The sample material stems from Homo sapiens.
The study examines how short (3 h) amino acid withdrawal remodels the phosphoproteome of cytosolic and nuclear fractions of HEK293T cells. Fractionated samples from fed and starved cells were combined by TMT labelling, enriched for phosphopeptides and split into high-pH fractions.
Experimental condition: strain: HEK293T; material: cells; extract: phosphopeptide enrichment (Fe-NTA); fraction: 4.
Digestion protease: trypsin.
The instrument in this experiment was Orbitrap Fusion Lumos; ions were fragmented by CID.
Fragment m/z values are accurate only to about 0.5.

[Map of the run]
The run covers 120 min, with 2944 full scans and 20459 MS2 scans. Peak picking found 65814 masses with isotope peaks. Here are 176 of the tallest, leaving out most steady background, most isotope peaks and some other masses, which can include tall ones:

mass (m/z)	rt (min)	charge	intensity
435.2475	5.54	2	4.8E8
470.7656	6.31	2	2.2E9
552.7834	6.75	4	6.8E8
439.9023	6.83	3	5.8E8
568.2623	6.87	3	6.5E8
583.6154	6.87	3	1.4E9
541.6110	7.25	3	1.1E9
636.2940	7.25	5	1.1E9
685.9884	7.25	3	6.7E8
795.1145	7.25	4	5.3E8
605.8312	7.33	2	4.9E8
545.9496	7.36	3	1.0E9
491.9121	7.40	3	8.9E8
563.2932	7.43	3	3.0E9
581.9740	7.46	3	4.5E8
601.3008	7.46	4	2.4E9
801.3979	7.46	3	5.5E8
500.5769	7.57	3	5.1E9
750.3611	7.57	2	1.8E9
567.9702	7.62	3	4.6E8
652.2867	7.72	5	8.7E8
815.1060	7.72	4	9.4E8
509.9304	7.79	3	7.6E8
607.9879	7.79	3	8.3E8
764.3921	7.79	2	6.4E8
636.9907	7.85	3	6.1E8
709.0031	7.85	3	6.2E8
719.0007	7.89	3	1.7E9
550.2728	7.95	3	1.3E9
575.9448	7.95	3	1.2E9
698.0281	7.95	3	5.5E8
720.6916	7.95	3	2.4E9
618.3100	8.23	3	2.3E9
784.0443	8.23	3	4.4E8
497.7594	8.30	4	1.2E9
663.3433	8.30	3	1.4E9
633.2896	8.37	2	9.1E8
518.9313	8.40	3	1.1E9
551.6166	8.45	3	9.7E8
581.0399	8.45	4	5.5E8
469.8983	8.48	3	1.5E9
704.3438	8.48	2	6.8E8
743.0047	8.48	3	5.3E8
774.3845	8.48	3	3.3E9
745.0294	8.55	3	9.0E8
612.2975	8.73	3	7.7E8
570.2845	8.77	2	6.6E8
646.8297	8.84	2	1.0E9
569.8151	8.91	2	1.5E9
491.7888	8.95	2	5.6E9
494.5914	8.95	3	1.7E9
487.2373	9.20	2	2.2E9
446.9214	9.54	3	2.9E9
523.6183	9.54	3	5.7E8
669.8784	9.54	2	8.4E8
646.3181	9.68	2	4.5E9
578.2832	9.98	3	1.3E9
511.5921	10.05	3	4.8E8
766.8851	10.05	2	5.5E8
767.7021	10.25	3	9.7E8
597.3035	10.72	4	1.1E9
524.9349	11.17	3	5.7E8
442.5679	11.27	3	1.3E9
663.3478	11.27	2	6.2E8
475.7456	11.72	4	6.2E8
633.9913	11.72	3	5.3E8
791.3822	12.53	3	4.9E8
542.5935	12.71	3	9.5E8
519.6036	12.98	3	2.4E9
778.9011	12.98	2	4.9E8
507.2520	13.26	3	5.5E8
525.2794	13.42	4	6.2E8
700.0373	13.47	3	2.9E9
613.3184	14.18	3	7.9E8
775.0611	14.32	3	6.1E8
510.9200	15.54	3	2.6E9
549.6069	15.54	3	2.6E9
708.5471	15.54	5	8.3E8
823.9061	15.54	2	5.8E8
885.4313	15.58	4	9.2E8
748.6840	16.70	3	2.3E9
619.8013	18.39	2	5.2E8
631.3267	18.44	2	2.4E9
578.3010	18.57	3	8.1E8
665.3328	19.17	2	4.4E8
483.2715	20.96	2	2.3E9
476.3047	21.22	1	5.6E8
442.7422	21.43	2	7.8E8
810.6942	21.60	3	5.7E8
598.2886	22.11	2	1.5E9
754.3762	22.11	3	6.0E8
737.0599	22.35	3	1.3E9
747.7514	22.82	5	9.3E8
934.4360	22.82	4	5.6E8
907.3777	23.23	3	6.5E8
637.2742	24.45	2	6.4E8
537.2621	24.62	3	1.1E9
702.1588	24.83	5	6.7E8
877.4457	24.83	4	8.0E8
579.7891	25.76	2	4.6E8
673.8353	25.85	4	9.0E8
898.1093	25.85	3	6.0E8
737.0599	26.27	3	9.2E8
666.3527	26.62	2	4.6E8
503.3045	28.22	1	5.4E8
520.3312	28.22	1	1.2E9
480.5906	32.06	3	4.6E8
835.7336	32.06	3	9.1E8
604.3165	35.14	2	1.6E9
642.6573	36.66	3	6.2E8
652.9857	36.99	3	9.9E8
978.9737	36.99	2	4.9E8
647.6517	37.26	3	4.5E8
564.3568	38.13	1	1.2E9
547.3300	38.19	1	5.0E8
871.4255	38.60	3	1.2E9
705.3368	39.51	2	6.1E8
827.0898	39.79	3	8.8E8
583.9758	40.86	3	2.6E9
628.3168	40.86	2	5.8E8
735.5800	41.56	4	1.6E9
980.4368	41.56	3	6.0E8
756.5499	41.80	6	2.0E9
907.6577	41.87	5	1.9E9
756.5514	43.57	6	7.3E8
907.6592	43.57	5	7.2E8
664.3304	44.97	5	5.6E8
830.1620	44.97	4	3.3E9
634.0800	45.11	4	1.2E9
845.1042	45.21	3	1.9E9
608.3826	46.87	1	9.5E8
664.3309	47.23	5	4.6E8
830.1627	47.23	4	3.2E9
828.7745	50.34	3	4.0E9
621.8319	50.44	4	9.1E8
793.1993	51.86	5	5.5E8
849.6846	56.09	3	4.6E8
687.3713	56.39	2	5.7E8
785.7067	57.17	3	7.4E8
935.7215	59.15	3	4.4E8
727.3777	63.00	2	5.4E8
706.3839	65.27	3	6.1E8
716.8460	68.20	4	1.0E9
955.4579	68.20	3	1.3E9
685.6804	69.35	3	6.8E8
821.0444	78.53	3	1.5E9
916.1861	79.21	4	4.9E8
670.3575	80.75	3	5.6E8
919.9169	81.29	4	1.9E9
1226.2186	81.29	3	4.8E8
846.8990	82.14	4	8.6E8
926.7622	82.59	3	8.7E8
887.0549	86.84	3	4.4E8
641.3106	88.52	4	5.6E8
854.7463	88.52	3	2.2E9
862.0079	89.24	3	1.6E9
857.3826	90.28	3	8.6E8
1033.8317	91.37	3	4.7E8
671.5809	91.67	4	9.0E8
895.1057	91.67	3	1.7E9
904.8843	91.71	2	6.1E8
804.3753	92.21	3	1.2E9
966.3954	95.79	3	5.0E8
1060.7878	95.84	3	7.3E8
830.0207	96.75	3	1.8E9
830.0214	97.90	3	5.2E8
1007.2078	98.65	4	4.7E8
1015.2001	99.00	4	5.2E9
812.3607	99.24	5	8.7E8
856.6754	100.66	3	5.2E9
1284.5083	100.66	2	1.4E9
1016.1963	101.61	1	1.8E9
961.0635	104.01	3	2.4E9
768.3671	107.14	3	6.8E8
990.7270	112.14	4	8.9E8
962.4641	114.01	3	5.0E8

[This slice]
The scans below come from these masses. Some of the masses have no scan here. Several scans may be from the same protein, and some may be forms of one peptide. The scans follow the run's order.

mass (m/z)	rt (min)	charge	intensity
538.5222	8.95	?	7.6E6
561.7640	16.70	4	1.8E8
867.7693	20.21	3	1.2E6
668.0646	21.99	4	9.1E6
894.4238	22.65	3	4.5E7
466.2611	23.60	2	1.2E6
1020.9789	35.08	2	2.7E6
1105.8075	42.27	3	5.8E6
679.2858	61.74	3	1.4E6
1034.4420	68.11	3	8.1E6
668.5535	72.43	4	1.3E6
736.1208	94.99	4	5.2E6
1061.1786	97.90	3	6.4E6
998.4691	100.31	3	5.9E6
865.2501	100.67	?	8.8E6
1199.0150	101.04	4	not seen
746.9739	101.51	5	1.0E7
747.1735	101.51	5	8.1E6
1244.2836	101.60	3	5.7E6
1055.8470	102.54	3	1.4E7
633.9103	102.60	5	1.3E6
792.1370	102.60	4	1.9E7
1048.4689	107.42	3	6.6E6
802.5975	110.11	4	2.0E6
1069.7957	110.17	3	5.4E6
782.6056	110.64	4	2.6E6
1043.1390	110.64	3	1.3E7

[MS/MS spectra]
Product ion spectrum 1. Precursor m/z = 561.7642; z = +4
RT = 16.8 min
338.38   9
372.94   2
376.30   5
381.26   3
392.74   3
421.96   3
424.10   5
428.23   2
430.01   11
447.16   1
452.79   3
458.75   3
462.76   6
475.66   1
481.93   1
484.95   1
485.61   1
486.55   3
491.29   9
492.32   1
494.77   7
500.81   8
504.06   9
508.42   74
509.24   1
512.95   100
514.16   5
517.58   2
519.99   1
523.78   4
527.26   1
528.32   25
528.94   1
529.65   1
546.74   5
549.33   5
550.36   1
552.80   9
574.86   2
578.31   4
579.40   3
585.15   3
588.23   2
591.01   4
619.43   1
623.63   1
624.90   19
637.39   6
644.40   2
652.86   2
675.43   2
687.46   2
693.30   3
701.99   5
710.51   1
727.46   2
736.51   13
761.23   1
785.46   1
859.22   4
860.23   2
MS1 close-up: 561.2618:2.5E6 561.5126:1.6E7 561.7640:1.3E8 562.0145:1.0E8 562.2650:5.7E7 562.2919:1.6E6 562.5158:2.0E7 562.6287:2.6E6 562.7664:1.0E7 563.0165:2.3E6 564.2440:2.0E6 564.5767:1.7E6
Assigned peaks: 376.30 = y1 +K[+229.1629], 491.29 = y2 +D, 578.31 = y3 +S, 675.43 = y4 +P, 338.38 = y4²⁺, 859.22 = b5, 458.75 = b6²⁺ +G, 644.40 = y8-H3PO4²⁺, 549.33 = b3-H3PO4, 736.51 = b9-H3PO4²⁺, 430.01 = y8-H3PO4³⁺ or b5²⁺, 500.81 = y10-H3PO4³⁺ or y9³⁺, 492.32 = y2 M+1, 550.36 = b3-H3PO4 M+1, 860.23 = b5 M+1
Hits: {"[+229.1629]-SYS[+79.9663]PDGK[+229.1629]ES[+79.9663]PSDK[+229.1629]": "moderate", "[+229.1629]-S[+79.9663]YSPDGK[+229.1629]ES[+79.9663]PSDK[+229.1629]": "very low"}
These differ only in where the modification sits.
Source protein: Matrin-3 (MATR3, P43243)

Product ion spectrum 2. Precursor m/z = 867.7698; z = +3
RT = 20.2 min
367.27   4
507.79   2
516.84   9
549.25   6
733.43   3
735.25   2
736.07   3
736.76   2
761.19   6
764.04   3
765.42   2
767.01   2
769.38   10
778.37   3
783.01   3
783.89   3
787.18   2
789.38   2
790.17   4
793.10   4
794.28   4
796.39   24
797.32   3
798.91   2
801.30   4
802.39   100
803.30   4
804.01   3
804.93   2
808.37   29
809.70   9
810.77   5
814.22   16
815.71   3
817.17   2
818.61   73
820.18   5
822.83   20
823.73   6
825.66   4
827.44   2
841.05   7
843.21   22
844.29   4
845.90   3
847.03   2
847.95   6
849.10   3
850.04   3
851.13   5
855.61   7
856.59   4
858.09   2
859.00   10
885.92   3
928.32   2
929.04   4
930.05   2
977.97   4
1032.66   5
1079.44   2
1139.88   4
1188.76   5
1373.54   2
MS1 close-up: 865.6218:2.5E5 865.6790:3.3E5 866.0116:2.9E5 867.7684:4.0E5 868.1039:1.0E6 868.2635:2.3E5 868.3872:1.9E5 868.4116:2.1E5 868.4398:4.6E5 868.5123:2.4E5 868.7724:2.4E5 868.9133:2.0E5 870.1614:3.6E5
Assigned peaks: 733.43 = y2 +K[+229.1629]K[+229.1629], 1032.66 = y5 +PSD, 516.84 = y5²⁺, 843.21 = y8²⁺ +K[+229.1629]ES[+79.9663], 977.97 = y11²⁺ +PDG, 822.83 = y9-H3PO4²⁺, 929.04 = y11-H3PO4²⁺, 818.61 = b6-H3PO4, 885.92 = b12-H3PO4²⁺
Hits: {"[+229.1629]-SYS[+79.9663]PDGK[+229.1629]ES[+79.9663]PSDK[+229.1629]K[+229.1629]": "moderate", "[+229.1629]-S[+79.9663]YSPDGK[+229.1629]ES[+79.9663]PSDK[+229.1629]K[+229.1629]": "very low"}
These differ only in where the modification sits.
Source protein: Matrin-3 (MATR3, P43243)

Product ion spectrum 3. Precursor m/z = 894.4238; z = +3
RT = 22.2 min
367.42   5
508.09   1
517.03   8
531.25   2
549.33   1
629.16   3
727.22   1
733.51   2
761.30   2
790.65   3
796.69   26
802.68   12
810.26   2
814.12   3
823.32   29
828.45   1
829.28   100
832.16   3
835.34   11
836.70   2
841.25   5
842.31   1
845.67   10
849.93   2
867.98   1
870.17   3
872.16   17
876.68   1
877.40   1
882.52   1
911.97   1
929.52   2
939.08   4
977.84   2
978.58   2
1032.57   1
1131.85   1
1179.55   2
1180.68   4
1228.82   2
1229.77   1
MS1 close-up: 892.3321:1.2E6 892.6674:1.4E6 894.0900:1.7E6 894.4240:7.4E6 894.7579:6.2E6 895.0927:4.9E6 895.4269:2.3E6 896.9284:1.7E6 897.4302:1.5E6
Assigned peaks: 733.51 = y2 +K[+229.1629]K[+229.1629], 367.42 = y2²⁺, 517.03 = y5²⁺ +PSD, 872.16 = y9²⁺, 977.84 = y11²⁺ +PD, 939.08 = b5, 835.34 = y8-NH3²⁺, 823.32 = y9-H3PO4²⁺, 629.16 = b3-H3PO4, 841.25 = b5-H3PO4, 842.31 = b5-H3PO4 M+1
Hits: {"[+229.1629]-S[+79.9663]YS[+79.9663]PDGK[+229.1629]ES[+79.9663]PSDK[+229.1629]K[+229.1629]": "moderate", "[+229.1629]-SY[+79.9663]S[+79.9663]PDGK[+229.1629]ES[+79.9663]PSDK[+229.1629]K[+229.1629]": "very low"}
These differ only in where the modification sits.
Source protein: Matrin-3 (MATR3, P43243), if the peptide is right

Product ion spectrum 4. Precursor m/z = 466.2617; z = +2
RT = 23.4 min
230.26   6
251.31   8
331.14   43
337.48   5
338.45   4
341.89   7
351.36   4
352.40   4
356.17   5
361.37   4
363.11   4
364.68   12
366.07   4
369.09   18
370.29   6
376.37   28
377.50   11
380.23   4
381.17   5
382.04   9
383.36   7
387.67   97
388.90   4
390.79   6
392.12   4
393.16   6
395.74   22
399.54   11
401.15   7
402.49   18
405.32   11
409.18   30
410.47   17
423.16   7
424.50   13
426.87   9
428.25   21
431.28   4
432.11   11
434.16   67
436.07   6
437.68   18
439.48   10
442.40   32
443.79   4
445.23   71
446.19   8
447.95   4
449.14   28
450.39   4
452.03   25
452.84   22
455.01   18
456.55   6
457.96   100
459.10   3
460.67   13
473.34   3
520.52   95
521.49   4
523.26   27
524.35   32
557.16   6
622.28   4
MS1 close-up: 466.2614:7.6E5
Assigned peaks: no ion series assigned
Hits: not identified

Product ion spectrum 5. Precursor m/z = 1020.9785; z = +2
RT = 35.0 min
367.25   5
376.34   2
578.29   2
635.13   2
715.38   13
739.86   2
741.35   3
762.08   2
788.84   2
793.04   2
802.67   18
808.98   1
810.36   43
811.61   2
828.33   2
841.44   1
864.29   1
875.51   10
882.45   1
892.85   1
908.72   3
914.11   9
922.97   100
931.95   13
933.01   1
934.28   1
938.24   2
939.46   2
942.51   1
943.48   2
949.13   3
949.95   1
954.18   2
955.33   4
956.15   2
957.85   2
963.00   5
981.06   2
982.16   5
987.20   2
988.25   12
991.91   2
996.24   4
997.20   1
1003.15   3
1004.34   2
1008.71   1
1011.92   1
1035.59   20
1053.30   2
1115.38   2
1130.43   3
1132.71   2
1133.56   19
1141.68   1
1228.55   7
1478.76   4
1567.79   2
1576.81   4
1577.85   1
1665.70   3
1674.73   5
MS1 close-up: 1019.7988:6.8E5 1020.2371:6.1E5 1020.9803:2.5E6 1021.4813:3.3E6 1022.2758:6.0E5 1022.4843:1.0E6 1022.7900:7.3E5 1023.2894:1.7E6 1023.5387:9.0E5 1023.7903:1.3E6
Assigned peaks: 376.34 = y1 +K[+229.1629], 715.38 = y4 +PIE, 882.45 = y5 +S[+79.9663], 939.46 = y6 +G, 1133.56 = y8 +PP, 1674.73 = y12, 367.25 = b1 +[+229.1629]-H, 741.35 = b4 +PNY, 1665.70 = b12, 841.44 = y6-H3PO4, 1035.59 = y8-H3PO4, 1576.81 = y12-H3PO4, 810.36 = b5-H3PO4, 1228.55 = b9-H3PO4, 1567.79 = b12-H3PO4, 1577.85 = y12-H3PO4 M+1
Hits: {"[+229.1629]-HPNYS[+79.9663]PPGS[+79.9663]PIEK[+229.1629]": "very high"}
Source protein: Zinc finger transcription factor Trps1 (TRPS1, Q9UHF7)

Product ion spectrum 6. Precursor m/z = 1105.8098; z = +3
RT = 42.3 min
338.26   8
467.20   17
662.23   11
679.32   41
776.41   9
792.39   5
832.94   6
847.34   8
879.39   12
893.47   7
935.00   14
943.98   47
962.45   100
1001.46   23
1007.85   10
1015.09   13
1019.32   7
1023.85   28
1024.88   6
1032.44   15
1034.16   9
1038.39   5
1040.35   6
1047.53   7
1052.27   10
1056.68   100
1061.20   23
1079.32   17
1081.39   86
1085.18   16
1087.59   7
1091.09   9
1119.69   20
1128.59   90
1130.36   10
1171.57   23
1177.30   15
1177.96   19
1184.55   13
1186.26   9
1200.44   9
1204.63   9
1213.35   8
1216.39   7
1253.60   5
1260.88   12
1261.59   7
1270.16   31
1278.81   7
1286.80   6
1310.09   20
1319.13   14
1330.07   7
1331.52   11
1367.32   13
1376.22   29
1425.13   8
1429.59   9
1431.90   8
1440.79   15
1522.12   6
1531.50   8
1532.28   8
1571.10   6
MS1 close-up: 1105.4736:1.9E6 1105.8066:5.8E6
Assigned peaks: 338.26 = y2 +YR, 467.20 = y3 +E, 679.32 = y5 +PD, 792.39 = y6 +I, 893.47 = y7 +T, 1056.68 = y8 +Y, 1171.57 = y9 +D, 879.39 = y12²⁺ +NK[+229.1629]D, 943.98 = y13²⁺ +E, 1085.18 = y15²⁺ +S[+79.9663]D, 1177.96 = y17²⁺ +GQ, 776.41 = b5, 847.34 = b6 +A, 962.45 = b7 +D, 1019.32 = b8 +G, 1429.59 = b11 +QS[+79.9663]D, 1425.13 = b21²⁺, 1571.10 = b23²⁺ +EY, 935.00 = y13-H2O²⁺, 1128.59 = y17-H3PO4²⁺, 1186.26 = y18-H3PO4²⁺, 1261.59 = y19-H2O²⁺, 1278.81 = y20-H3PO4²⁺, 1331.52 = b11-H3PO4, 1023.85 = b15-H3PO4²⁺, 1081.39 = b16-H3PO4²⁺, 1253.60 = b18-H2O²⁺, 1270.16 = b19-H3PO4²⁺, 1310.09 = b19-H2O²⁺, 1376.22 = b21-H3PO4²⁺, 1440.79 = b22-H3PO4²⁺, 1522.12 = b23-H3PO4²⁺, 1001.46 = y14²⁺ or b8-H2O, 1130.36 = b16²⁺ or b9-NH3
Hits: {"[+229.1629]-DTSENADGQS[+79.9663]DENK[+229.1629]DDYTIPDEYR": "very high"}
Source protein: Matrin-3 (MATR3, P43243)

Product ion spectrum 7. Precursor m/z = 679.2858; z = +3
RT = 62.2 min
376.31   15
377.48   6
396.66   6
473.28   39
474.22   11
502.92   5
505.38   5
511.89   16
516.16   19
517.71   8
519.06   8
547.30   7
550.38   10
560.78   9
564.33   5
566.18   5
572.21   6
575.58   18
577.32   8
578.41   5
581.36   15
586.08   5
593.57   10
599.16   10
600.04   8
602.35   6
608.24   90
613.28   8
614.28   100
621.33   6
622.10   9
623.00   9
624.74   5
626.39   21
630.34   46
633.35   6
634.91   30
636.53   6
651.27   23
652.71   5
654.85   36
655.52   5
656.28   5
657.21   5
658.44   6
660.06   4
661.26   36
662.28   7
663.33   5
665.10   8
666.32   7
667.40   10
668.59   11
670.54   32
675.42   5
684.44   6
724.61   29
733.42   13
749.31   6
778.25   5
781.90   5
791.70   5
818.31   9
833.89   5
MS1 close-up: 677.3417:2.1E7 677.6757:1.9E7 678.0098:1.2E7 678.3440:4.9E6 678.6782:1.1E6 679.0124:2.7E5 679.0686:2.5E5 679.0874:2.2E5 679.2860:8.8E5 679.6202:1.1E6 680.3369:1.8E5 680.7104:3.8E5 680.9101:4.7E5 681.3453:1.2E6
Assigned peaks: 376.31 = y1 +K[+229.1629], 473.28 = y2 +P, 560.78 = y7²⁺, 577.32 = b3 +[+229.1629]-FSI, 749.31 = b5 +GD, 608.24 = b9²⁺, 733.42 = b11-H3PO4²⁺, 474.22 = y2 M+1
Hits: {"[+229.1629]-FSIGDS[+79.9663]PDSS[+79.9663]T[+79.9663]PK[+229.1629]": "low", "[+229.1629]-FSIGDS[+79.9663]PDS[+79.9663]ST[+79.9663]PK[+229.1629]": "very low", "[+229.1629]-FSIGDS[+79.9663]PDS[+79.9663]S[+79.9663]TPK[+229.1629]": "very low"}
These differ only in where the modification sits.
Source protein: G2 and S phase-expressed protein 1 (GTSE1, Q9NYZ3)

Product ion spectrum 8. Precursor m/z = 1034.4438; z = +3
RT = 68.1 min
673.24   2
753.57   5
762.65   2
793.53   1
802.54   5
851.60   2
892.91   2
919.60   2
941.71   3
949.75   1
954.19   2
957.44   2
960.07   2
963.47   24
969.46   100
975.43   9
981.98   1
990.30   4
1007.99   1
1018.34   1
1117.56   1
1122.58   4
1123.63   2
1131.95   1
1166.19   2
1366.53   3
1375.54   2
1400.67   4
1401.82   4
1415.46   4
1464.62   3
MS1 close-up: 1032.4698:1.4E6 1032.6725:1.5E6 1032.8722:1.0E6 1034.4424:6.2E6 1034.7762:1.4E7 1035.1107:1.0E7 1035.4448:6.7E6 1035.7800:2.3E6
Assigned peaks: 969.46 = y7, 851.60 = y13²⁺, 990.30 = y15²⁺ +YD, 1122.58 = b9, 1400.67 = b11 +YD, 802.54 = y13-H3PO4²⁺, 941.71 = y15-H3PO4²⁺, 1415.46 = b23-H3PO4²⁺, 1123.63 = b9 M+1, 1401.82 = b11 M+1
Hits: {"[+229.1629]-GPSLNPVLDYDHGSRS[+79.9663]QES[+79.9663]GYYDR": "low", "[+229.1629]-GPSLNPVLDYDHGS[+79.9663]RSQES[+79.9663]GYYDR": "very low", "[+229.1629]-GPSLNPVLDYDHGS[+79.9663]RS[+79.9663]QESGYYDR": "very low"}
These differ only in where the modification sits.
Source protein: Matrin-3 (MATR3, P43243), if the peptide is right

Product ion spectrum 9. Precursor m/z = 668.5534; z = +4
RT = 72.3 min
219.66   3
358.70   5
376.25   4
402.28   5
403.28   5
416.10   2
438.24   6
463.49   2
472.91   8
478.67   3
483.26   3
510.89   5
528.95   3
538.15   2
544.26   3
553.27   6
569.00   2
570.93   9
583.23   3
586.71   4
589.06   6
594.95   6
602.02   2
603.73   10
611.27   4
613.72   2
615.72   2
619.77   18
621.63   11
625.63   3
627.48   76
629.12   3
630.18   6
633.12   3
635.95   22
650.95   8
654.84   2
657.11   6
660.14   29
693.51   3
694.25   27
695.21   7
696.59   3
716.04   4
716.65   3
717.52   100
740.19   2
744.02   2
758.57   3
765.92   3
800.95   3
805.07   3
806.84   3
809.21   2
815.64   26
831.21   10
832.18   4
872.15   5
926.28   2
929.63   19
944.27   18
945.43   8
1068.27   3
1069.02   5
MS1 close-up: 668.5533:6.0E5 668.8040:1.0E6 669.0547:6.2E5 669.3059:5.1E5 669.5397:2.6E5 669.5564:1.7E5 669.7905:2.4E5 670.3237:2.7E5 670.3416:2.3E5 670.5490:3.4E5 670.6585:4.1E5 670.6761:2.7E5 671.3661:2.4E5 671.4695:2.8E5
Assigned peaks: 619.77 = y10²⁺, 621.63 = y16³⁺, 694.25 = b4, 809.21 = b5 +D, 603.73 = b9²⁺, 717.52 = b11²⁺ +LN, 765.92 = b12²⁺ +P, 815.64 = b13²⁺ +V, 929.63 = b15²⁺ +LD, 438.24 = y4-H3PO4, 553.27 = y5-H3PO4, 633.12 = y5-H2O, 831.21 = y7-H3PO4, 944.27 = y8-H3PO4, 570.93 = y10-H3PO4²⁺, 627.48 = y17-H3PO4³⁺, 660.14 = y17³⁺ or b10²⁺, 695.21 = b4 M+1, 832.18 = y7-H3PO4 M+1, 945.43 = y8-H3PO4 M+1
Hits: {"[+229.1629]-DSFDDRGPSLNPVLDYDHGS[+79.9663]R": "very high"}
Source protein: Matrin-3 (MATR3, P43243)

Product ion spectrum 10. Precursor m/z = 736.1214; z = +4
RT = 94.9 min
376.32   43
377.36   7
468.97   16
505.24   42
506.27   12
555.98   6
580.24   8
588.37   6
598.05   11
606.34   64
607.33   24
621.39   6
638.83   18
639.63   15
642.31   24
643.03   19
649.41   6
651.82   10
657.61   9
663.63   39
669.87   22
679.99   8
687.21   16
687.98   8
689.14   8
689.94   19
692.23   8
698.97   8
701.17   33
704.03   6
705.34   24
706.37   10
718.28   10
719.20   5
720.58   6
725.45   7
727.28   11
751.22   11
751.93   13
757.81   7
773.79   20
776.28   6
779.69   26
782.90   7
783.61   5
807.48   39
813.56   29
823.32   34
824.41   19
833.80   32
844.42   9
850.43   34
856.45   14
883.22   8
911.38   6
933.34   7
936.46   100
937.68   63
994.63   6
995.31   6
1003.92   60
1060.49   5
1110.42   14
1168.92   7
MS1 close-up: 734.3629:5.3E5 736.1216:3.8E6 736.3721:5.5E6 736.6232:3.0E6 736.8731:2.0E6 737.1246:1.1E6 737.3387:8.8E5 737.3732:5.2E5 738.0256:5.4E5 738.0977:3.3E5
Assigned peaks: 376.32 = y1 +K[+229.1629], 505.24 = y2 +E, 606.34 = y3 +T, 705.34 = y4 +V, 782.90 = y12²⁺, 833.80 = y13²⁺ +T, 883.22 = y14²⁺ +V, 911.38 = y15²⁺ +G, 1003.92 = y17²⁺ +PS, 823.32 = b5, 936.46 = b6 +L, 588.37 = y3-H2O, 994.63 = y17-H2O²⁺, 692.23 = b4-H2O, 377.36 = y1 M+1, 506.27 = y2 M+1, 607.33 = y3 M+1, 706.37 = y4 M+1, 824.41 = b5 M+1
Hits: {"[+229.1629]-SS[+79.9663]PELLPSGVTDENEVTTAVTEK[+229.1629]": "moderate", "[+229.1629]-S[+79.9663]SPELLPSGVTDENEVTTAVTEK[+229.1629]": "very low"}
These differ only in where the modification sits.
Source protein: Epidermal growth factor receptor substrate 15 (EPS15, P42566)

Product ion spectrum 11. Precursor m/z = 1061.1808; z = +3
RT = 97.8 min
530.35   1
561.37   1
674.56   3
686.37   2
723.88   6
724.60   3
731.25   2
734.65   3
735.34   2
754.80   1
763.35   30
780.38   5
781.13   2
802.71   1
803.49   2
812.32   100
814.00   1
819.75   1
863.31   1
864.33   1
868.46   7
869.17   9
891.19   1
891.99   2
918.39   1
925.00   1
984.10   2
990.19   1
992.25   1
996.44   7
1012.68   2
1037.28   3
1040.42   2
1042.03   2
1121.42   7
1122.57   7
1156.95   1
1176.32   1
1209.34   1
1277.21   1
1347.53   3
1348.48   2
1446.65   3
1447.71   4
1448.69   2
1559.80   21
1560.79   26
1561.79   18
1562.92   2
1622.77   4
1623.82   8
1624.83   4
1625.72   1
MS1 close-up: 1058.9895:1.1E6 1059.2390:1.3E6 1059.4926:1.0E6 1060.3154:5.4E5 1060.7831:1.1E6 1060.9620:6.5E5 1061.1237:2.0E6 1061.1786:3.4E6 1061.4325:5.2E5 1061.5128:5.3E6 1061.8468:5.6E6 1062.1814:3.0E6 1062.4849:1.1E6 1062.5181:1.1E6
Assigned peaks: 763.35 = y12²⁺, 1622.77 = y13 +P, 812.32 = y13²⁺, 868.46 = y14²⁺ +I, 1121.42 = b7, 1347.53 = b9 +PE, 1446.65 = b10 +V, 723.88 = b10²⁺, 1559.80 = b11 +I, 780.38 = b11²⁺, 1040.42 = y7-H2O, 869.17 = y15-H3PO4²⁺, 1348.48 = b9 M+1
Hits: {"[+229.1629]-FEEVEEEPEVIPGPPSES[+79.9663]PGM[+15.9949]LTK[+229.1629]": "moderate", "[+229.1629]-FEEVEEEPEVIPGPPS[+79.9663]ESPGM[+15.9949]LTK[+229.1629]": "very low"}
These differ only in where the modification sits.
Source protein: U4/U6 small nuclear ribonucleoprotein Prp3 (PRPF3, O43395)

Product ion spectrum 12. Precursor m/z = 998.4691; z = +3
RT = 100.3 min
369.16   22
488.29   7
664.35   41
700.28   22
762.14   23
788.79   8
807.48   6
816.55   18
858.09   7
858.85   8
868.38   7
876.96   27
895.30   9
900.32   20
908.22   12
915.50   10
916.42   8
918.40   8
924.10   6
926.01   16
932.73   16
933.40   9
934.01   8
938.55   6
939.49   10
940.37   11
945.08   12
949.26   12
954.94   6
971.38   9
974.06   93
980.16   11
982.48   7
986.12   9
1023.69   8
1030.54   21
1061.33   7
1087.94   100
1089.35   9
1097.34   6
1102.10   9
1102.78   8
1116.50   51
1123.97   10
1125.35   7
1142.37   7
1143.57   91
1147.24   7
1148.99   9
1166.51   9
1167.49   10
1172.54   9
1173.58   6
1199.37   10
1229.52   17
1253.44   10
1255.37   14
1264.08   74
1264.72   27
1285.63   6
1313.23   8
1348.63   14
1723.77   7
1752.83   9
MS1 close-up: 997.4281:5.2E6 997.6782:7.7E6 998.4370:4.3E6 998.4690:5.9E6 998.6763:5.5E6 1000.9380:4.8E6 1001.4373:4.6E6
Assigned peaks: 369.16 = y3 +PPR, 762.14 = y6 +PES[+79.9663], 926.01 = y16²⁺, 982.48 = y17²⁺ +I, 488.29 = b2 +[+229.1629]-EE, 700.28 = b4 +PD, 1143.57 = b8, 1723.77 = b13, 1116.50 = b18²⁺, 1229.52 = b20²⁺ +PE, 1313.23 = b21²⁺ +S[+79.9663], 664.35 = y6-H3PO4, 971.38 = y9-H3PO4, 1166.51 = y10-NH3, 1172.54 = y11-H3PO4, 1285.63 = y12-H3PO4, 868.38 = y15-H2O²⁺, 1752.83 = y16-H3PO4, 876.96 = y16-H3PO4²⁺, 933.40 = y17-H3PO4²⁺, 1125.35 = b8-H2O, 1264.08 = b21-H3PO4²⁺, 1030.54 = b7 or y18-H2O²⁺, 1253.44 = y22²⁺ or y11-NH3, 1173.58 = y11-H3PO4 M+1
Hits: {"[+229.1629]-EEPDSENIPQELLSNLGHPES[+79.9663]PPR": "very high"}
Source protein: S-phase kinase-associated protein 2 (SKP2, Q13309)

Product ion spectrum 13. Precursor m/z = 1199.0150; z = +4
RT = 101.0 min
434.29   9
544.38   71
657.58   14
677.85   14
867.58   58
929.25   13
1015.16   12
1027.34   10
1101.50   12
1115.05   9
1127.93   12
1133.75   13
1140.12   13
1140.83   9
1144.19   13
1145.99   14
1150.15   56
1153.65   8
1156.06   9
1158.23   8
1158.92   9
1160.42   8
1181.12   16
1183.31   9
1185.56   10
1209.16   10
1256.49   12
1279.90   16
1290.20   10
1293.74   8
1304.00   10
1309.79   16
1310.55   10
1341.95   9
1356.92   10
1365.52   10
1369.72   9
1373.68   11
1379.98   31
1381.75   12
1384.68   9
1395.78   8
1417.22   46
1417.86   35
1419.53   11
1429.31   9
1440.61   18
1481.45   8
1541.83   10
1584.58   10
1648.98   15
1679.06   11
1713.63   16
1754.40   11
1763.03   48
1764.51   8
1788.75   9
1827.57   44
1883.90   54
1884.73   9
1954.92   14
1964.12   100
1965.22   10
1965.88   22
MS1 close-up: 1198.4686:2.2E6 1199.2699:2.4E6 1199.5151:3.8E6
Assigned peaks: 544.38 = y3 +PAK[+229.1629], 657.58 = y4 +L, 867.58 = y6 +PI, 434.29 = y6²⁺, 1140.83 = y8 +LC[+57.0215], 1101.50 = y17²⁺, 1584.58 = b24²⁺, 1648.98 = b25²⁺ +E, 1763.03 = b27²⁺ +EV, 1827.57 = b28²⁺ +E, 1883.90 = b29²⁺ +L, 1964.12 = b30²⁺ +C[+57.0215], 1183.31 = b18-H3PO4²⁺, 1369.72 = b21-H3PO4²⁺, 1954.92 = b30-H2O²⁺
Hits: {"[+229.1629]-HQIVTMS[+79.9663]NDVSEEES[+79.9663]EEEEEDSDEEEVELC[+57.0215]PILPAK[+229.1629]": "very low", "[+229.1629]-HQIVTMS[+79.9663]NDVS[+79.9663]EEESEEEEEDSDEEEVELC[+57.0215]PILPAK[+229.1629]": "very low", "[+229.1629]-HQIVTMS[+79.9663]NDVSEEESEEEEEDS[+79.9663]DEEEVELC[+57.0215]PILPAK[+229.1629]": "very low", "[+229.1629]-HQIVT[+79.9663]MSNDVSEEES[+79.9663]EEEEEDSDEEEVELC[+57.0215]PILPAK[+229.1629]": "very low"}
These differ only in where the modification sits.
Source protein: Nucleoplasmin-3 (NPM3, O75607), if the peptide is right

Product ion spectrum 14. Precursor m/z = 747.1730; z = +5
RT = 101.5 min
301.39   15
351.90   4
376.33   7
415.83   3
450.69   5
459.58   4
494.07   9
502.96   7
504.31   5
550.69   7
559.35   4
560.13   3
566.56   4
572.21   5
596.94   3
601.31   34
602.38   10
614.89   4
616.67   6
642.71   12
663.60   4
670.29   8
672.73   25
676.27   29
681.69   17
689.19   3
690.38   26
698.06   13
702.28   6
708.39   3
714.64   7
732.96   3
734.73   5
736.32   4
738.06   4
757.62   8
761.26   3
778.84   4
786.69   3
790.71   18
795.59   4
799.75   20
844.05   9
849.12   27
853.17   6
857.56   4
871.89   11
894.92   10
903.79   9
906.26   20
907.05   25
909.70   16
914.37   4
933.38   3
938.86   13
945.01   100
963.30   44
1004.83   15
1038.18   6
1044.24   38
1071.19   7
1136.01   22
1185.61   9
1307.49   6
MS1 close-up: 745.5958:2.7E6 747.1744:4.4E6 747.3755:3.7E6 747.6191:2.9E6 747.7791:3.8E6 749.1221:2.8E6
Assigned peaks: 376.33 = y1 +K[+229.1629], 504.31 = y2 +Q, 601.31 = y3 +P, 301.39 = y3²⁺, 702.28 = y4 +T, 351.90 = y4²⁺, 502.96 = y7²⁺ +SSQ, 559.35 = y8²⁺ +L, 681.69 = y10²⁺ +DE, 795.59 = y12²⁺ +EV, 853.17 = y13²⁺ +D, 903.79 = y14²⁺ +T, 670.29 = b7²⁺, 849.12 = b10²⁺ +EEV, 963.30 = b12²⁺ +DI, 1071.19 = b14²⁺ +TD, 844.05 = y13-H2O²⁺, 857.56 = b11-H3PO4²⁺, 799.75 = b9²⁺ or b10-H3PO4²⁺, 894.92 = y14-NH3²⁺ or y14-H2O²⁺, 1136.01 = b16-H3PO4²⁺ or b15²⁺, 602.38 = y3 M+1
Hits: {"[+229.1629]-IEK[+229.1629]LS[+79.9663]DDEEVDITDEVDELSSQTPQK[+229.1629] via the M+2 peak": "very high"}
Source protein: Deubiquitinase MYSM1 (MYSM1, Q5VVJ2)

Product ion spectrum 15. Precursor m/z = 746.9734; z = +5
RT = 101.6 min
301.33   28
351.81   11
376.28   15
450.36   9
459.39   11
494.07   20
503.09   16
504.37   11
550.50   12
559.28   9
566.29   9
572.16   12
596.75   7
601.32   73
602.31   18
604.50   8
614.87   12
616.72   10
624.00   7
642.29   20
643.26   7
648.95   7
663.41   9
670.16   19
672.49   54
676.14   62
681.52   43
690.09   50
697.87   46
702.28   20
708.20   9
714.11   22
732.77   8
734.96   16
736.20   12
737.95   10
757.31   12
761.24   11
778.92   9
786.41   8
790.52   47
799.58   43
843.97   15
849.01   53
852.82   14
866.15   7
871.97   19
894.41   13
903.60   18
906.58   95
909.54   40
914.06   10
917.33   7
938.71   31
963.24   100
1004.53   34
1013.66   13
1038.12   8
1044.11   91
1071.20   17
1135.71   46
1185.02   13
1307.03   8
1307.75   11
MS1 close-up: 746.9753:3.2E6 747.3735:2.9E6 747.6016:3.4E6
Assigned peaks: 376.28 = y1 +K[+229.1629], 504.37 = y2 +Q, 601.32 = y3 +P, 301.33 = y3²⁺, 702.28 = y4 +T, 351.81 = y4²⁺, 917.33 = y6 +SQ, 459.39 = y6²⁺, 1004.53 = y7 +S, 559.28 = y8²⁺ +L, 624.00 = y9²⁺ +E, 681.52 = y10²⁺ +D, 852.82 = y13²⁺ +DEV, 903.60 = y14²⁺ +T, 734.96 = b8²⁺, 799.58 = b9²⁺ +E, 849.01 = b10²⁺ +V, 906.58 = b11²⁺ +D, 963.24 = b12²⁺ +I, 1013.66 = b13²⁺ +T, 1071.20 = b14²⁺ +D, 1135.71 = b15²⁺ +E, 1185.02 = b16²⁺ +V, 1307.03 = b18²⁺ +DE, 843.97 = y13-H2O²⁺, 894.41 = y14-H2O²⁺, 914.06 = b12-H3PO4²⁺, 602.31 = y3 M+1
Hits: {"[+229.1629]-IEK[+229.1629]LS[+79.9663]DDEEVDITDEVDELSSQTPQK[+229.1629] via the M+1 peak": "very high"}
Source protein: Deubiquitinase MYSM1 (MYSM1, Q5VVJ2)

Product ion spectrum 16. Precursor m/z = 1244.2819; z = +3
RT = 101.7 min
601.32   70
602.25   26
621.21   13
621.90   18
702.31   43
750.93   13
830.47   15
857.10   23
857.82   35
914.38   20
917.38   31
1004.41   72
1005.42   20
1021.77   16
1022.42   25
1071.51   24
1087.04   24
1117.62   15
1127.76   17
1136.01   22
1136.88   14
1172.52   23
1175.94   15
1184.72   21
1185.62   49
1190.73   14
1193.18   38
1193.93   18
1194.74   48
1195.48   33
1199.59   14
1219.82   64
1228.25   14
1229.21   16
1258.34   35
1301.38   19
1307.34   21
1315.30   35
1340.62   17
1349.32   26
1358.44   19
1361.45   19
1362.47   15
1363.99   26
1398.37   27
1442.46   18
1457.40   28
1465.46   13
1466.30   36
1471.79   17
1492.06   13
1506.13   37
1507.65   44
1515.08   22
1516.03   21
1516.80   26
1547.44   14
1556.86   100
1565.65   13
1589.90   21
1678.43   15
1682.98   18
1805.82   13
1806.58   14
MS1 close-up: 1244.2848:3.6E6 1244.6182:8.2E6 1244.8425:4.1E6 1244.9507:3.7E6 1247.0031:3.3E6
Assigned peaks: 601.32 = y3 +PQK[+229.1629], 702.31 = y4 +T, 830.47 = y5 +Q, 917.38 = y6 +S, 1004.41 = y7 +S, 1117.62 = y8 +L, 1361.45 = y10 +DE, 1589.90 = y12 +EV, 1805.82 = y14 +TD, 1071.51 = b14²⁺, 1307.34 = b18²⁺, 1363.99 = b19²⁺ +L, 1515.08 = b22²⁺ +SSQ, 1565.65 = b23²⁺ +T, 621.21 = b7-H3PO4²⁺, 857.82 = b11-H3PO4²⁺, 1175.94 = b16-H2O²⁺, 1258.34 = b18-H3PO4²⁺, 1358.44 = b20-H3PO4²⁺, 1087.04 = y24³⁺ or b15-H3PO4²⁺, 1136.01 = b16-H3PO4²⁺ or b15²⁺, 602.25 = y3 M+1, 1005.42 = y7 M+1, 1362.47 = y10 M+1
Hits: {"[+229.1629]-IEK[+229.1629]LS[+79.9663]DDEEVDITDEVDELSSQTPQK[+229.1629] via the M+1 peak": "high", "[+229.1629]-IEK[+229.1629]LSDDEEVDIT[+79.9663]DEVDELSSQTPQK[+229.1629] via the M+1 peak": "very low"}
These differ only in where the modification sits.
Source protein: Deubiquitinase MYSM1 (MYSM1, Q5VVJ2)

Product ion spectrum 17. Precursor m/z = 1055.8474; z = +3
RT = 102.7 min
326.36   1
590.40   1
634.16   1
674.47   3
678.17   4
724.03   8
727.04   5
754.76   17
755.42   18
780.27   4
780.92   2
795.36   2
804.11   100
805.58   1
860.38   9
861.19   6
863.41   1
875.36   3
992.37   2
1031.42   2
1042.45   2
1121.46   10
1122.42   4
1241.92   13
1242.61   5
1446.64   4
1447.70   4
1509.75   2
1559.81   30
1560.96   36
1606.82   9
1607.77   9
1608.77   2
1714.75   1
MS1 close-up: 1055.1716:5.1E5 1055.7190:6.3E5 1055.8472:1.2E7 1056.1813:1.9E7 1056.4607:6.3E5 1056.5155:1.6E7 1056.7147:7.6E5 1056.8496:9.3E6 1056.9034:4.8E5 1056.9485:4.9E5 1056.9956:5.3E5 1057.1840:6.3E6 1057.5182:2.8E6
Assigned peaks: 590.40 = y3 +LTK[+229.1629], 875.36 = y6 +PGM, 1042.45 = y7 +S[+79.9663], 727.04 = y11²⁺, 1509.75 = y12 +G, 755.42 = y12²⁺, 1606.82 = y13 +P, 804.11 = y13²⁺, 860.38 = y14²⁺ +I, 863.41 = b5, 992.37 = b6 +E, 1121.46 = b7 +E, 674.47 = b9²⁺ +PE, 1446.64 = b10 +V, 724.03 = b10²⁺, 1559.81 = b11 +I, 780.27 = b11²⁺, 754.76 = y13-H3PO4²⁺, 1122.42 = b7 M+1, 1447.70 = b10 M+1, 1560.96 = b11 M+1, 1607.77 = y13 M+1
Hits: {"[+229.1629]-FEEVEEEPEVIPGPPSES[+79.9663]PGMLTK[+229.1629]": "high"}
Source protein: U4/U6 small nuclear ribonucleoprotein Prp3 (PRPF3, O43395)

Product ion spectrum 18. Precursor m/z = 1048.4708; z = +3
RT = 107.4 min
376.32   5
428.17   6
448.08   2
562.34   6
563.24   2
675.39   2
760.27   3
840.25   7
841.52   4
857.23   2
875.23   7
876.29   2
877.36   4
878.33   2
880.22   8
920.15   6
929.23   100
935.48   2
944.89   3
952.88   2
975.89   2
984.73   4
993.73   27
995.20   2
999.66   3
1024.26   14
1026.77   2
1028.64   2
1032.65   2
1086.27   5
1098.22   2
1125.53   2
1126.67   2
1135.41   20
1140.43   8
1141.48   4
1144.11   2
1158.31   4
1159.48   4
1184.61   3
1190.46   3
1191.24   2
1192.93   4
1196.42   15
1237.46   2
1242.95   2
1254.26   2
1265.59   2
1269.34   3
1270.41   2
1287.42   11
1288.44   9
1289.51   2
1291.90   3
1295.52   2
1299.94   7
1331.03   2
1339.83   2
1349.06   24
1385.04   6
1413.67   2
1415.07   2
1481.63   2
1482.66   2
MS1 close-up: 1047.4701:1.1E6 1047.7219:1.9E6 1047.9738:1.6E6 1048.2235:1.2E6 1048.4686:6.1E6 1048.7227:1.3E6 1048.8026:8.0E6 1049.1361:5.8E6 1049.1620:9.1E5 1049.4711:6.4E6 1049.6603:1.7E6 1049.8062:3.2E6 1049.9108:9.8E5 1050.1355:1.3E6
Assigned peaks: 376.32 = y1 +K[+229.1629], 562.34 = y2 +W, 675.39 = y3 +L, 877.36 = y5 +SD, 1024.26 = y6 +F, 1125.53 = y7 +T, 929.23 = y13²⁺, 993.73 = y14²⁺ +E, 1135.41 = y17²⁺ +PSV, 1349.06 = y21²⁺, 448.08 = b3 +[+42.0106]-M[+15.9949]EE, 760.27 = b6 +PQS, 875.23 = b7 +D, 1158.31 = b10 +PSV, 1287.42 = b11 +E, 1481.63 = b13 +PP, 1140.43 = b10-H2O, 1269.34 = b11-H2O, 880.22 = y12²⁺ or y13-H3PO4²⁺, 563.24 = y2 M+1, 876.29 = b7 M+1, 878.33 = y5 M+1, 1126.67 = y7 M+1, 1141.48 = b10-H2O M+1, 1288.44 = b11 M+1, 1482.66 = b13 M+1
Hits: {"[+42.0106]-M[+15.9949]EEPQSDPSVEPPLS[+79.9663]QETFSDLWK[+229.1629]": "high"}
Source protein: Cellular tumor antigen p53 (TP53, P04637)

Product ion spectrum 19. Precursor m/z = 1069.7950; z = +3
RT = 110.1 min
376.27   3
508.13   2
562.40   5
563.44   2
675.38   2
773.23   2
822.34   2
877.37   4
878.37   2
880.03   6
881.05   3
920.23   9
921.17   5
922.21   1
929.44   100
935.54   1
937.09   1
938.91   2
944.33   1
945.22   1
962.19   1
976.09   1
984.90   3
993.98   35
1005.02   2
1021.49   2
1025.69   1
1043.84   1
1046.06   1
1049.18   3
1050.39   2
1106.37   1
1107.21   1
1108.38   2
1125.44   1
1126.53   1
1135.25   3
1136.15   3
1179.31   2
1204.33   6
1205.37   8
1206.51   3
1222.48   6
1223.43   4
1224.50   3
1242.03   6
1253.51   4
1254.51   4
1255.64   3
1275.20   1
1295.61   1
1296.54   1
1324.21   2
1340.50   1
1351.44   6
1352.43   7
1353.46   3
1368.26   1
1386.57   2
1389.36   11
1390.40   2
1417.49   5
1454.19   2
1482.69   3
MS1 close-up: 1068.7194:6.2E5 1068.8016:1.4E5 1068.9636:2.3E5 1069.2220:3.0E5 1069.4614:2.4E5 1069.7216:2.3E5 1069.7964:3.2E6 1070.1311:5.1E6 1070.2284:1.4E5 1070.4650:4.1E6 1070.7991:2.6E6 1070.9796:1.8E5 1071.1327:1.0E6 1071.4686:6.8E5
Compared with scan 18, the neutral mass is about 63.97 Da heavier. Shared peaks include scan 18's y1, y2, y5, y13²⁺ and y17²⁺. Moved by the same mass: that scan's b10 to 1222.48, b11 to 1351.44.
Assigned peaks: 376.27 = y1 +K[+229.1629], 562.40 = y2 +W, 877.37 = y5 +SDL, 929.44 = y13²⁺, 1135.25 = y17²⁺, 1222.48 = b10, 1351.44 = b11 +E, 880.03 = y13-H3PO4²⁺, 920.23 = y13-H2O²⁺, 1204.33 = b10-H2O, 1205.37 = b10-NH3, 1253.51 = b11-H3PO4, 563.44 = y2 M+1, 878.37 = y5 M+1, 1206.51 = b10-NH3 M+1, 1223.43 = b10 M+1
Hits: {"[+42.0106]-MEEPQS[+79.9663]DPSVEPPLS[+79.9663]QETFSDLWK[+229.1629]": "moderate", "[+42.0106]-MEEPQSDPS[+79.9663]VEPPLS[+79.9663]QETFSDLWK[+229.1629]": "very low", "[+42.0106]-MEEPQS[+79.9663]DPSVEPPLSQET[+79.9663]FSDLWK[+229.1629]": "very low"}
These differ only in where the modification sits.
Source protein: Cellular tumor antigen p53 (TP53, P04637)

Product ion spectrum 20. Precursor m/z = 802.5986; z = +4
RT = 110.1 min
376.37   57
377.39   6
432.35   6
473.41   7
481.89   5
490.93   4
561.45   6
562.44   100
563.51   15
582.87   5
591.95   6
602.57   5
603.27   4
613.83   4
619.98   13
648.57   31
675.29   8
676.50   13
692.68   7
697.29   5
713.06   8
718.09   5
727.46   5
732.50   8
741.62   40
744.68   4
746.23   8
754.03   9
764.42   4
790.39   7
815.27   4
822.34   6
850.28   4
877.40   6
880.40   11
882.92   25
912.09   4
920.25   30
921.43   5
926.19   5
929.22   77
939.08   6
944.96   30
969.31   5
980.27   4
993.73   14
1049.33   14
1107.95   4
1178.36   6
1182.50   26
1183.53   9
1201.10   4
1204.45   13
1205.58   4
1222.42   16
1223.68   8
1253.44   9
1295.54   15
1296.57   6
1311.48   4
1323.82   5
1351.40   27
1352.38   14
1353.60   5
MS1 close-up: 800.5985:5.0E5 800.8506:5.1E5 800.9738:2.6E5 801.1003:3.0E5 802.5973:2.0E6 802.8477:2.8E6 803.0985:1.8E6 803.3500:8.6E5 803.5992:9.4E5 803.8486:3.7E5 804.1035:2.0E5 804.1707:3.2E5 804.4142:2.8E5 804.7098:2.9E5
Assigned peaks: 376.37 = y1 +K[+229.1629], 562.44 = y2 +W, 675.29 = y3 +L, 790.39 = y4 +D, 877.40 = y5 +S, 880.40 = y12²⁺, 929.22 = y13²⁺ +P, 993.73 = y14²⁺ +E, 1222.42 = b10, 1351.40 = b11 +E, 1204.45 = b10-H2O, 1253.44 = b11-H3PO4, 764.42 = b13-H2O²⁺, 377.39 = y1 M+1, 563.51 = y2 M+1, 1205.58 = b10-H2O M+1, 1352.38 = b11 M+1
Hits: {"[+42.0106]-MEEPQS[+79.9663]DPSVEPPLS[+79.9663]QETFSDLWK[+229.1629]": "very low", "[+42.0106]-MEEPQS[+79.9663]DPSVEPPLSQET[+79.9663]FSDLWK[+229.1629]": "very low", "[+42.0106]-MEEPQS[+79.9663]DPSVEPPLSQETFS[+79.9663]DLWK[+229.1629]": "very low", "[+42.0106]-MEEPQSDPS[+79.9663]VEPPLS[+79.9663]QETFSDLWK[+229.1629]": "very low"}
These differ only in where the modification sits.
Source protein: Cellular tumor antigen p53 (TP53, P04637), if the peptide is right

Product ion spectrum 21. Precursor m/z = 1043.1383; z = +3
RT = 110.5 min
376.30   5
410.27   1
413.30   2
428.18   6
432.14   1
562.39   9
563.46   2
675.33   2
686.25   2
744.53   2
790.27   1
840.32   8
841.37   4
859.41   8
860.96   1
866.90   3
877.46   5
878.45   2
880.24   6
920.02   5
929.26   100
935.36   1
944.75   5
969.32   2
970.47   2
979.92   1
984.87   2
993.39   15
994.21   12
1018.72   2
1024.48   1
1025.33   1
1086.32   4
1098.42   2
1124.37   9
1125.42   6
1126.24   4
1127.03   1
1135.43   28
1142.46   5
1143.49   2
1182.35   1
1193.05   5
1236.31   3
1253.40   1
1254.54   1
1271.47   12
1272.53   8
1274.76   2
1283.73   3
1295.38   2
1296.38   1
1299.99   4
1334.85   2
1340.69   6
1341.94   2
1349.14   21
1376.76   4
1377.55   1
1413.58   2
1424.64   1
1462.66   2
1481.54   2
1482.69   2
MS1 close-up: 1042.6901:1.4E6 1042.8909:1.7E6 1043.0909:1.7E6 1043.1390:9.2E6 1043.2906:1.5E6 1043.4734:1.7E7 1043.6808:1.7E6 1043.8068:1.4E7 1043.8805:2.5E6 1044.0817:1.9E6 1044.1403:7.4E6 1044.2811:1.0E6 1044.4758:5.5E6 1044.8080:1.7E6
Relative to scan 18, the neutral mass is about 16.00 Da lighter. Shared peaks include scan 18's y1, y2, y3, y5, y13²⁺, y17²⁺ and y21²⁺. Moved by the same mass: scan 18's b10 to 1142.46, b11 to 1271.47.
Assigned peaks: 376.30 = y1 +K[+229.1629], 562.39 = y2 +W, 675.33 = y3 +L, 877.46 = y5 +SD, 929.26 = y13²⁺, 1135.43 = y17²⁺, 1193.05 = y18²⁺ +D, 1236.31 = y19²⁺ +S, 1349.14 = y21²⁺ +PQ, 1142.46 = b10, 1271.47 = b11 +E, 1283.73 = b22²⁺, 1376.76 = b23²⁺ +W, 920.02 = y13-H2O²⁺, 944.75 = y14-H3PO4²⁺, 1124.37 = b10-H2O, 993.39 = y14²⁺ or b17-H2O²⁺, 563.46 = y2 M+1, 878.45 = y5 M+1, 1272.53 = b11 M+1
Hits: {"[+42.0106]-MEEPQSDPSVEPPLS[+79.9663]QETFSDLWK[+229.1629]": "moderate", "[+42.0106]-MEEPQSDPSVEPPLSQET[+79.9663]FSDLWK[+229.1629]": "very low"}
These differ only in where the modification sits.
Source protein: Cellular tumor antigen p53 (TP53, P04637)

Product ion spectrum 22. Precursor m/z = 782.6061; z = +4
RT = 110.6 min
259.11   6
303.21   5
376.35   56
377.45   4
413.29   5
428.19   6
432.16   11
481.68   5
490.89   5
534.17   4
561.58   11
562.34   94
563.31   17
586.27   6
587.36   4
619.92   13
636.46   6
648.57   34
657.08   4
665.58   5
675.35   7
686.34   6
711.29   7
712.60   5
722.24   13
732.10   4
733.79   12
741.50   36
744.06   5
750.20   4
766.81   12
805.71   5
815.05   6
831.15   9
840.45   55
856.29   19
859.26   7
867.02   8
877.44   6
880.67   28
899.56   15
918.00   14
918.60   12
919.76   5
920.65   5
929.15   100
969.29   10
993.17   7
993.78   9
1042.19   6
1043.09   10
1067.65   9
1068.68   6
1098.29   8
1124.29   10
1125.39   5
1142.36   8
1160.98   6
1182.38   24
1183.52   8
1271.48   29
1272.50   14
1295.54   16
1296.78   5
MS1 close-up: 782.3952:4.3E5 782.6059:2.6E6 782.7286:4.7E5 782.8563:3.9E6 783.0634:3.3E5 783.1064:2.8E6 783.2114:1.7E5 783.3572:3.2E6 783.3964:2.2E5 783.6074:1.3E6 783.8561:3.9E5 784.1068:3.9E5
Compared with scan 18, this peptide measures about 16.00 Da lighter. Recurring here: that scan's y1, y2, y3, y5 and y13²⁺. Shifted by that mass: scan 18's b3 to 432.16, b7 to 859.26, b10 to 1142.36, b11 to 1271.48.
Assigned peaks: 376.35 = y1 +K[+229.1629], 562.34 = y2 +W, 675.35 = y3 +L, 877.44 = y5 +SD, 880.67 = y12²⁺, 929.15 = y13²⁺ +P, 1043.09 = y15²⁺ +VE, 303.21 = b2 +[+42.0106]-ME, 432.16 = b3 +E, 859.26 = b7, 1142.36 = b10 +PSV, 1271.48 = b11 +E, 733.79 = b13²⁺ +PP, 377.45 = y1 M+1, 563.31 = y2 M+1, 1272.50 = b11 M+1
Hits: {"[+42.0106]-MEEPQSDPSVEPPLS[+79.9663]QETFSDLWK[+229.1629]": "high", "[+42.0106]-MEEPQSDPSVEPPLSQET[+79.9663]FSDLWK[+229.1629]": "very low"}
These differ only in where the modification sits.
Source protein: Cellular tumor antigen p53 (TP53, P04637)

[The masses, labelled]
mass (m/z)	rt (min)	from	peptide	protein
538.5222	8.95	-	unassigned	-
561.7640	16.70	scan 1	[+229.1629]-SYS[+79.9663]PDGK[+229.1629]ES[+79.9663]PSDK[+229.1629] (site uncertain)	MATR3
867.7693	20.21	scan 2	[+229.1629]-SYS[+79.9663]PDGK[+229.1629]ES[+79.9663]PSDK[+229.1629]K[+229.1629] (site uncertain)	MATR3
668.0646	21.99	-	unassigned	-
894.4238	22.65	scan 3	[+229.1629]-S[+79.9663]YS[+79.9663]PDGK[+229.1629]ES[+79.9663]PSDK[+229.1629]K[+229.1629] (uncertain)	MATR3, if the peptide is right
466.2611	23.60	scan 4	unassigned	-
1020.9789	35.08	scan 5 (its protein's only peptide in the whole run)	[+229.1629]-HPNYS[+79.9663]PPGS[+79.9663]PIEK[+229.1629]	TRPS1 (rests on one peptide)
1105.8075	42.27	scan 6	[+229.1629]-DTSENADGQS[+79.9663]DENK[+229.1629]DDYTIPDEYR	MATR3
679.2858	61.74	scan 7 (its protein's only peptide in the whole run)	[+229.1629]-FSIGDS[+79.9663]PDSS[+79.9663]T[+79.9663]PK[+229.1629] (site uncertain)	GTSE1 (rests on one peptide)
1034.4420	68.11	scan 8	[+229.1629]-GPSLNPVLDYDHGSRS[+79.9663]QES[+79.9663]GYYDR (only a guess)	MATR3, if the peptide is right
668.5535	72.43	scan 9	[+229.1629]-DSFDDRGPSLNPVLDYDHGS[+79.9663]R	MATR3
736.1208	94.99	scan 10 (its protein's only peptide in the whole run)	[+229.1629]-SS[+79.9663]PELLPSGVTDENEVTTAVTEK[+229.1629] (site uncertain)	EPS15 (rests on one peptide)
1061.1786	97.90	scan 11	[+229.1629]-FEEVEEEPEVIPGPPSES[+79.9663]PGM[+15.9949]LTK[+229.1629] (site uncertain)	PRPF3
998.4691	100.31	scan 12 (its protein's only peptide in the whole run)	[+229.1629]-EEPDSENIPQELLSNLGHPES[+79.9663]PPR	SKP2 (rests on one peptide)
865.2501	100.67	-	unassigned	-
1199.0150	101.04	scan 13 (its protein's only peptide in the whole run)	[+229.1629]-HQIVTMS[+79.9663]NDVSEEES[+79.9663]EEEEEDSDEEEVELC[+57.0215]PILPAK[+229.1629] (only a guess)	NPM3, if the peptide is right (rests on one peptide)
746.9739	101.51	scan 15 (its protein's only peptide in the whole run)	[+229.1629]-IEK[+229.1629]LS[+79.9663]DDEEVDITDEVDELSSQTPQK[+229.1629] via the M+1 peak	MYSM1 (rests on one peptide)
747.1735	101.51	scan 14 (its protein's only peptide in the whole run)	[+229.1629]-IEK[+229.1629]LS[+79.9663]DDEEVDITDEVDELSSQTPQK[+229.1629] via the M+2 peak	MYSM1 (rests on one peptide)
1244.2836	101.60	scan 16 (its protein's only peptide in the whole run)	[+229.1629]-IEK[+229.1629]LS[+79.9663]DDEEVDITDEVDELSSQTPQK[+229.1629] via the M+1 peak (site uncertain)	MYSM1 (rests on one peptide)
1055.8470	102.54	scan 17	[+229.1629]-FEEVEEEPEVIPGPPSES[+79.9663]PGMLTK[+229.1629]	PRPF3
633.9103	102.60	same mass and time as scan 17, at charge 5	[+229.1629]-FEEVEEEPEVIPGPPSES[+79.9663]PGMLTK[+229.1629]	PRPF3
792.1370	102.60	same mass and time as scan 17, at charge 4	[+229.1629]-FEEVEEEPEVIPGPPSES[+79.9663]PGMLTK[+229.1629]	PRPF3
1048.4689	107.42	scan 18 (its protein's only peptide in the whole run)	[+42.0106]-M[+15.9949]EEPQSDPSVEPPLS[+79.9663]QETFSDLWK[+229.1629]	TP53 (rests on one peptide)
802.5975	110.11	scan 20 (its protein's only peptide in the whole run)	[+42.0106]-MEEPQS[+79.9663]DPSVEPPLS[+79.9663]QETFSDLWK[+229.1629] (only a guess)	TP53, if the peptide is right (rests on one peptide)
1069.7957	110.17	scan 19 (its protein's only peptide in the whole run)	[+42.0106]-MEEPQS[+79.9663]DPSVEPPLS[+79.9663]QETFSDLWK[+229.1629] (site uncertain)	TP53 (rests on one peptide)
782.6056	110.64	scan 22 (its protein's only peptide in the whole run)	[+42.0106]-MEEPQSDPSVEPPLS[+79.9663]QETFSDLWK[+229.1629] (site uncertain)	TP53 (rests on one peptide)
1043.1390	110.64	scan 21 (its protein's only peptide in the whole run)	[+42.0106]-MEEPQSDPSVEPPLS[+79.9663]QETFSDLWK[+229.1629] (site uncertain)	TP53 (rests on one peptide)

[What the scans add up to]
- Scans 1, 2, 6 and 9: 4 peptides of Matrin-3 (MATR3, P43243). These scans cover residues 187-207, 596-609 and 757-780 of its 847 residues. Scans 3 and 8 may belong here too.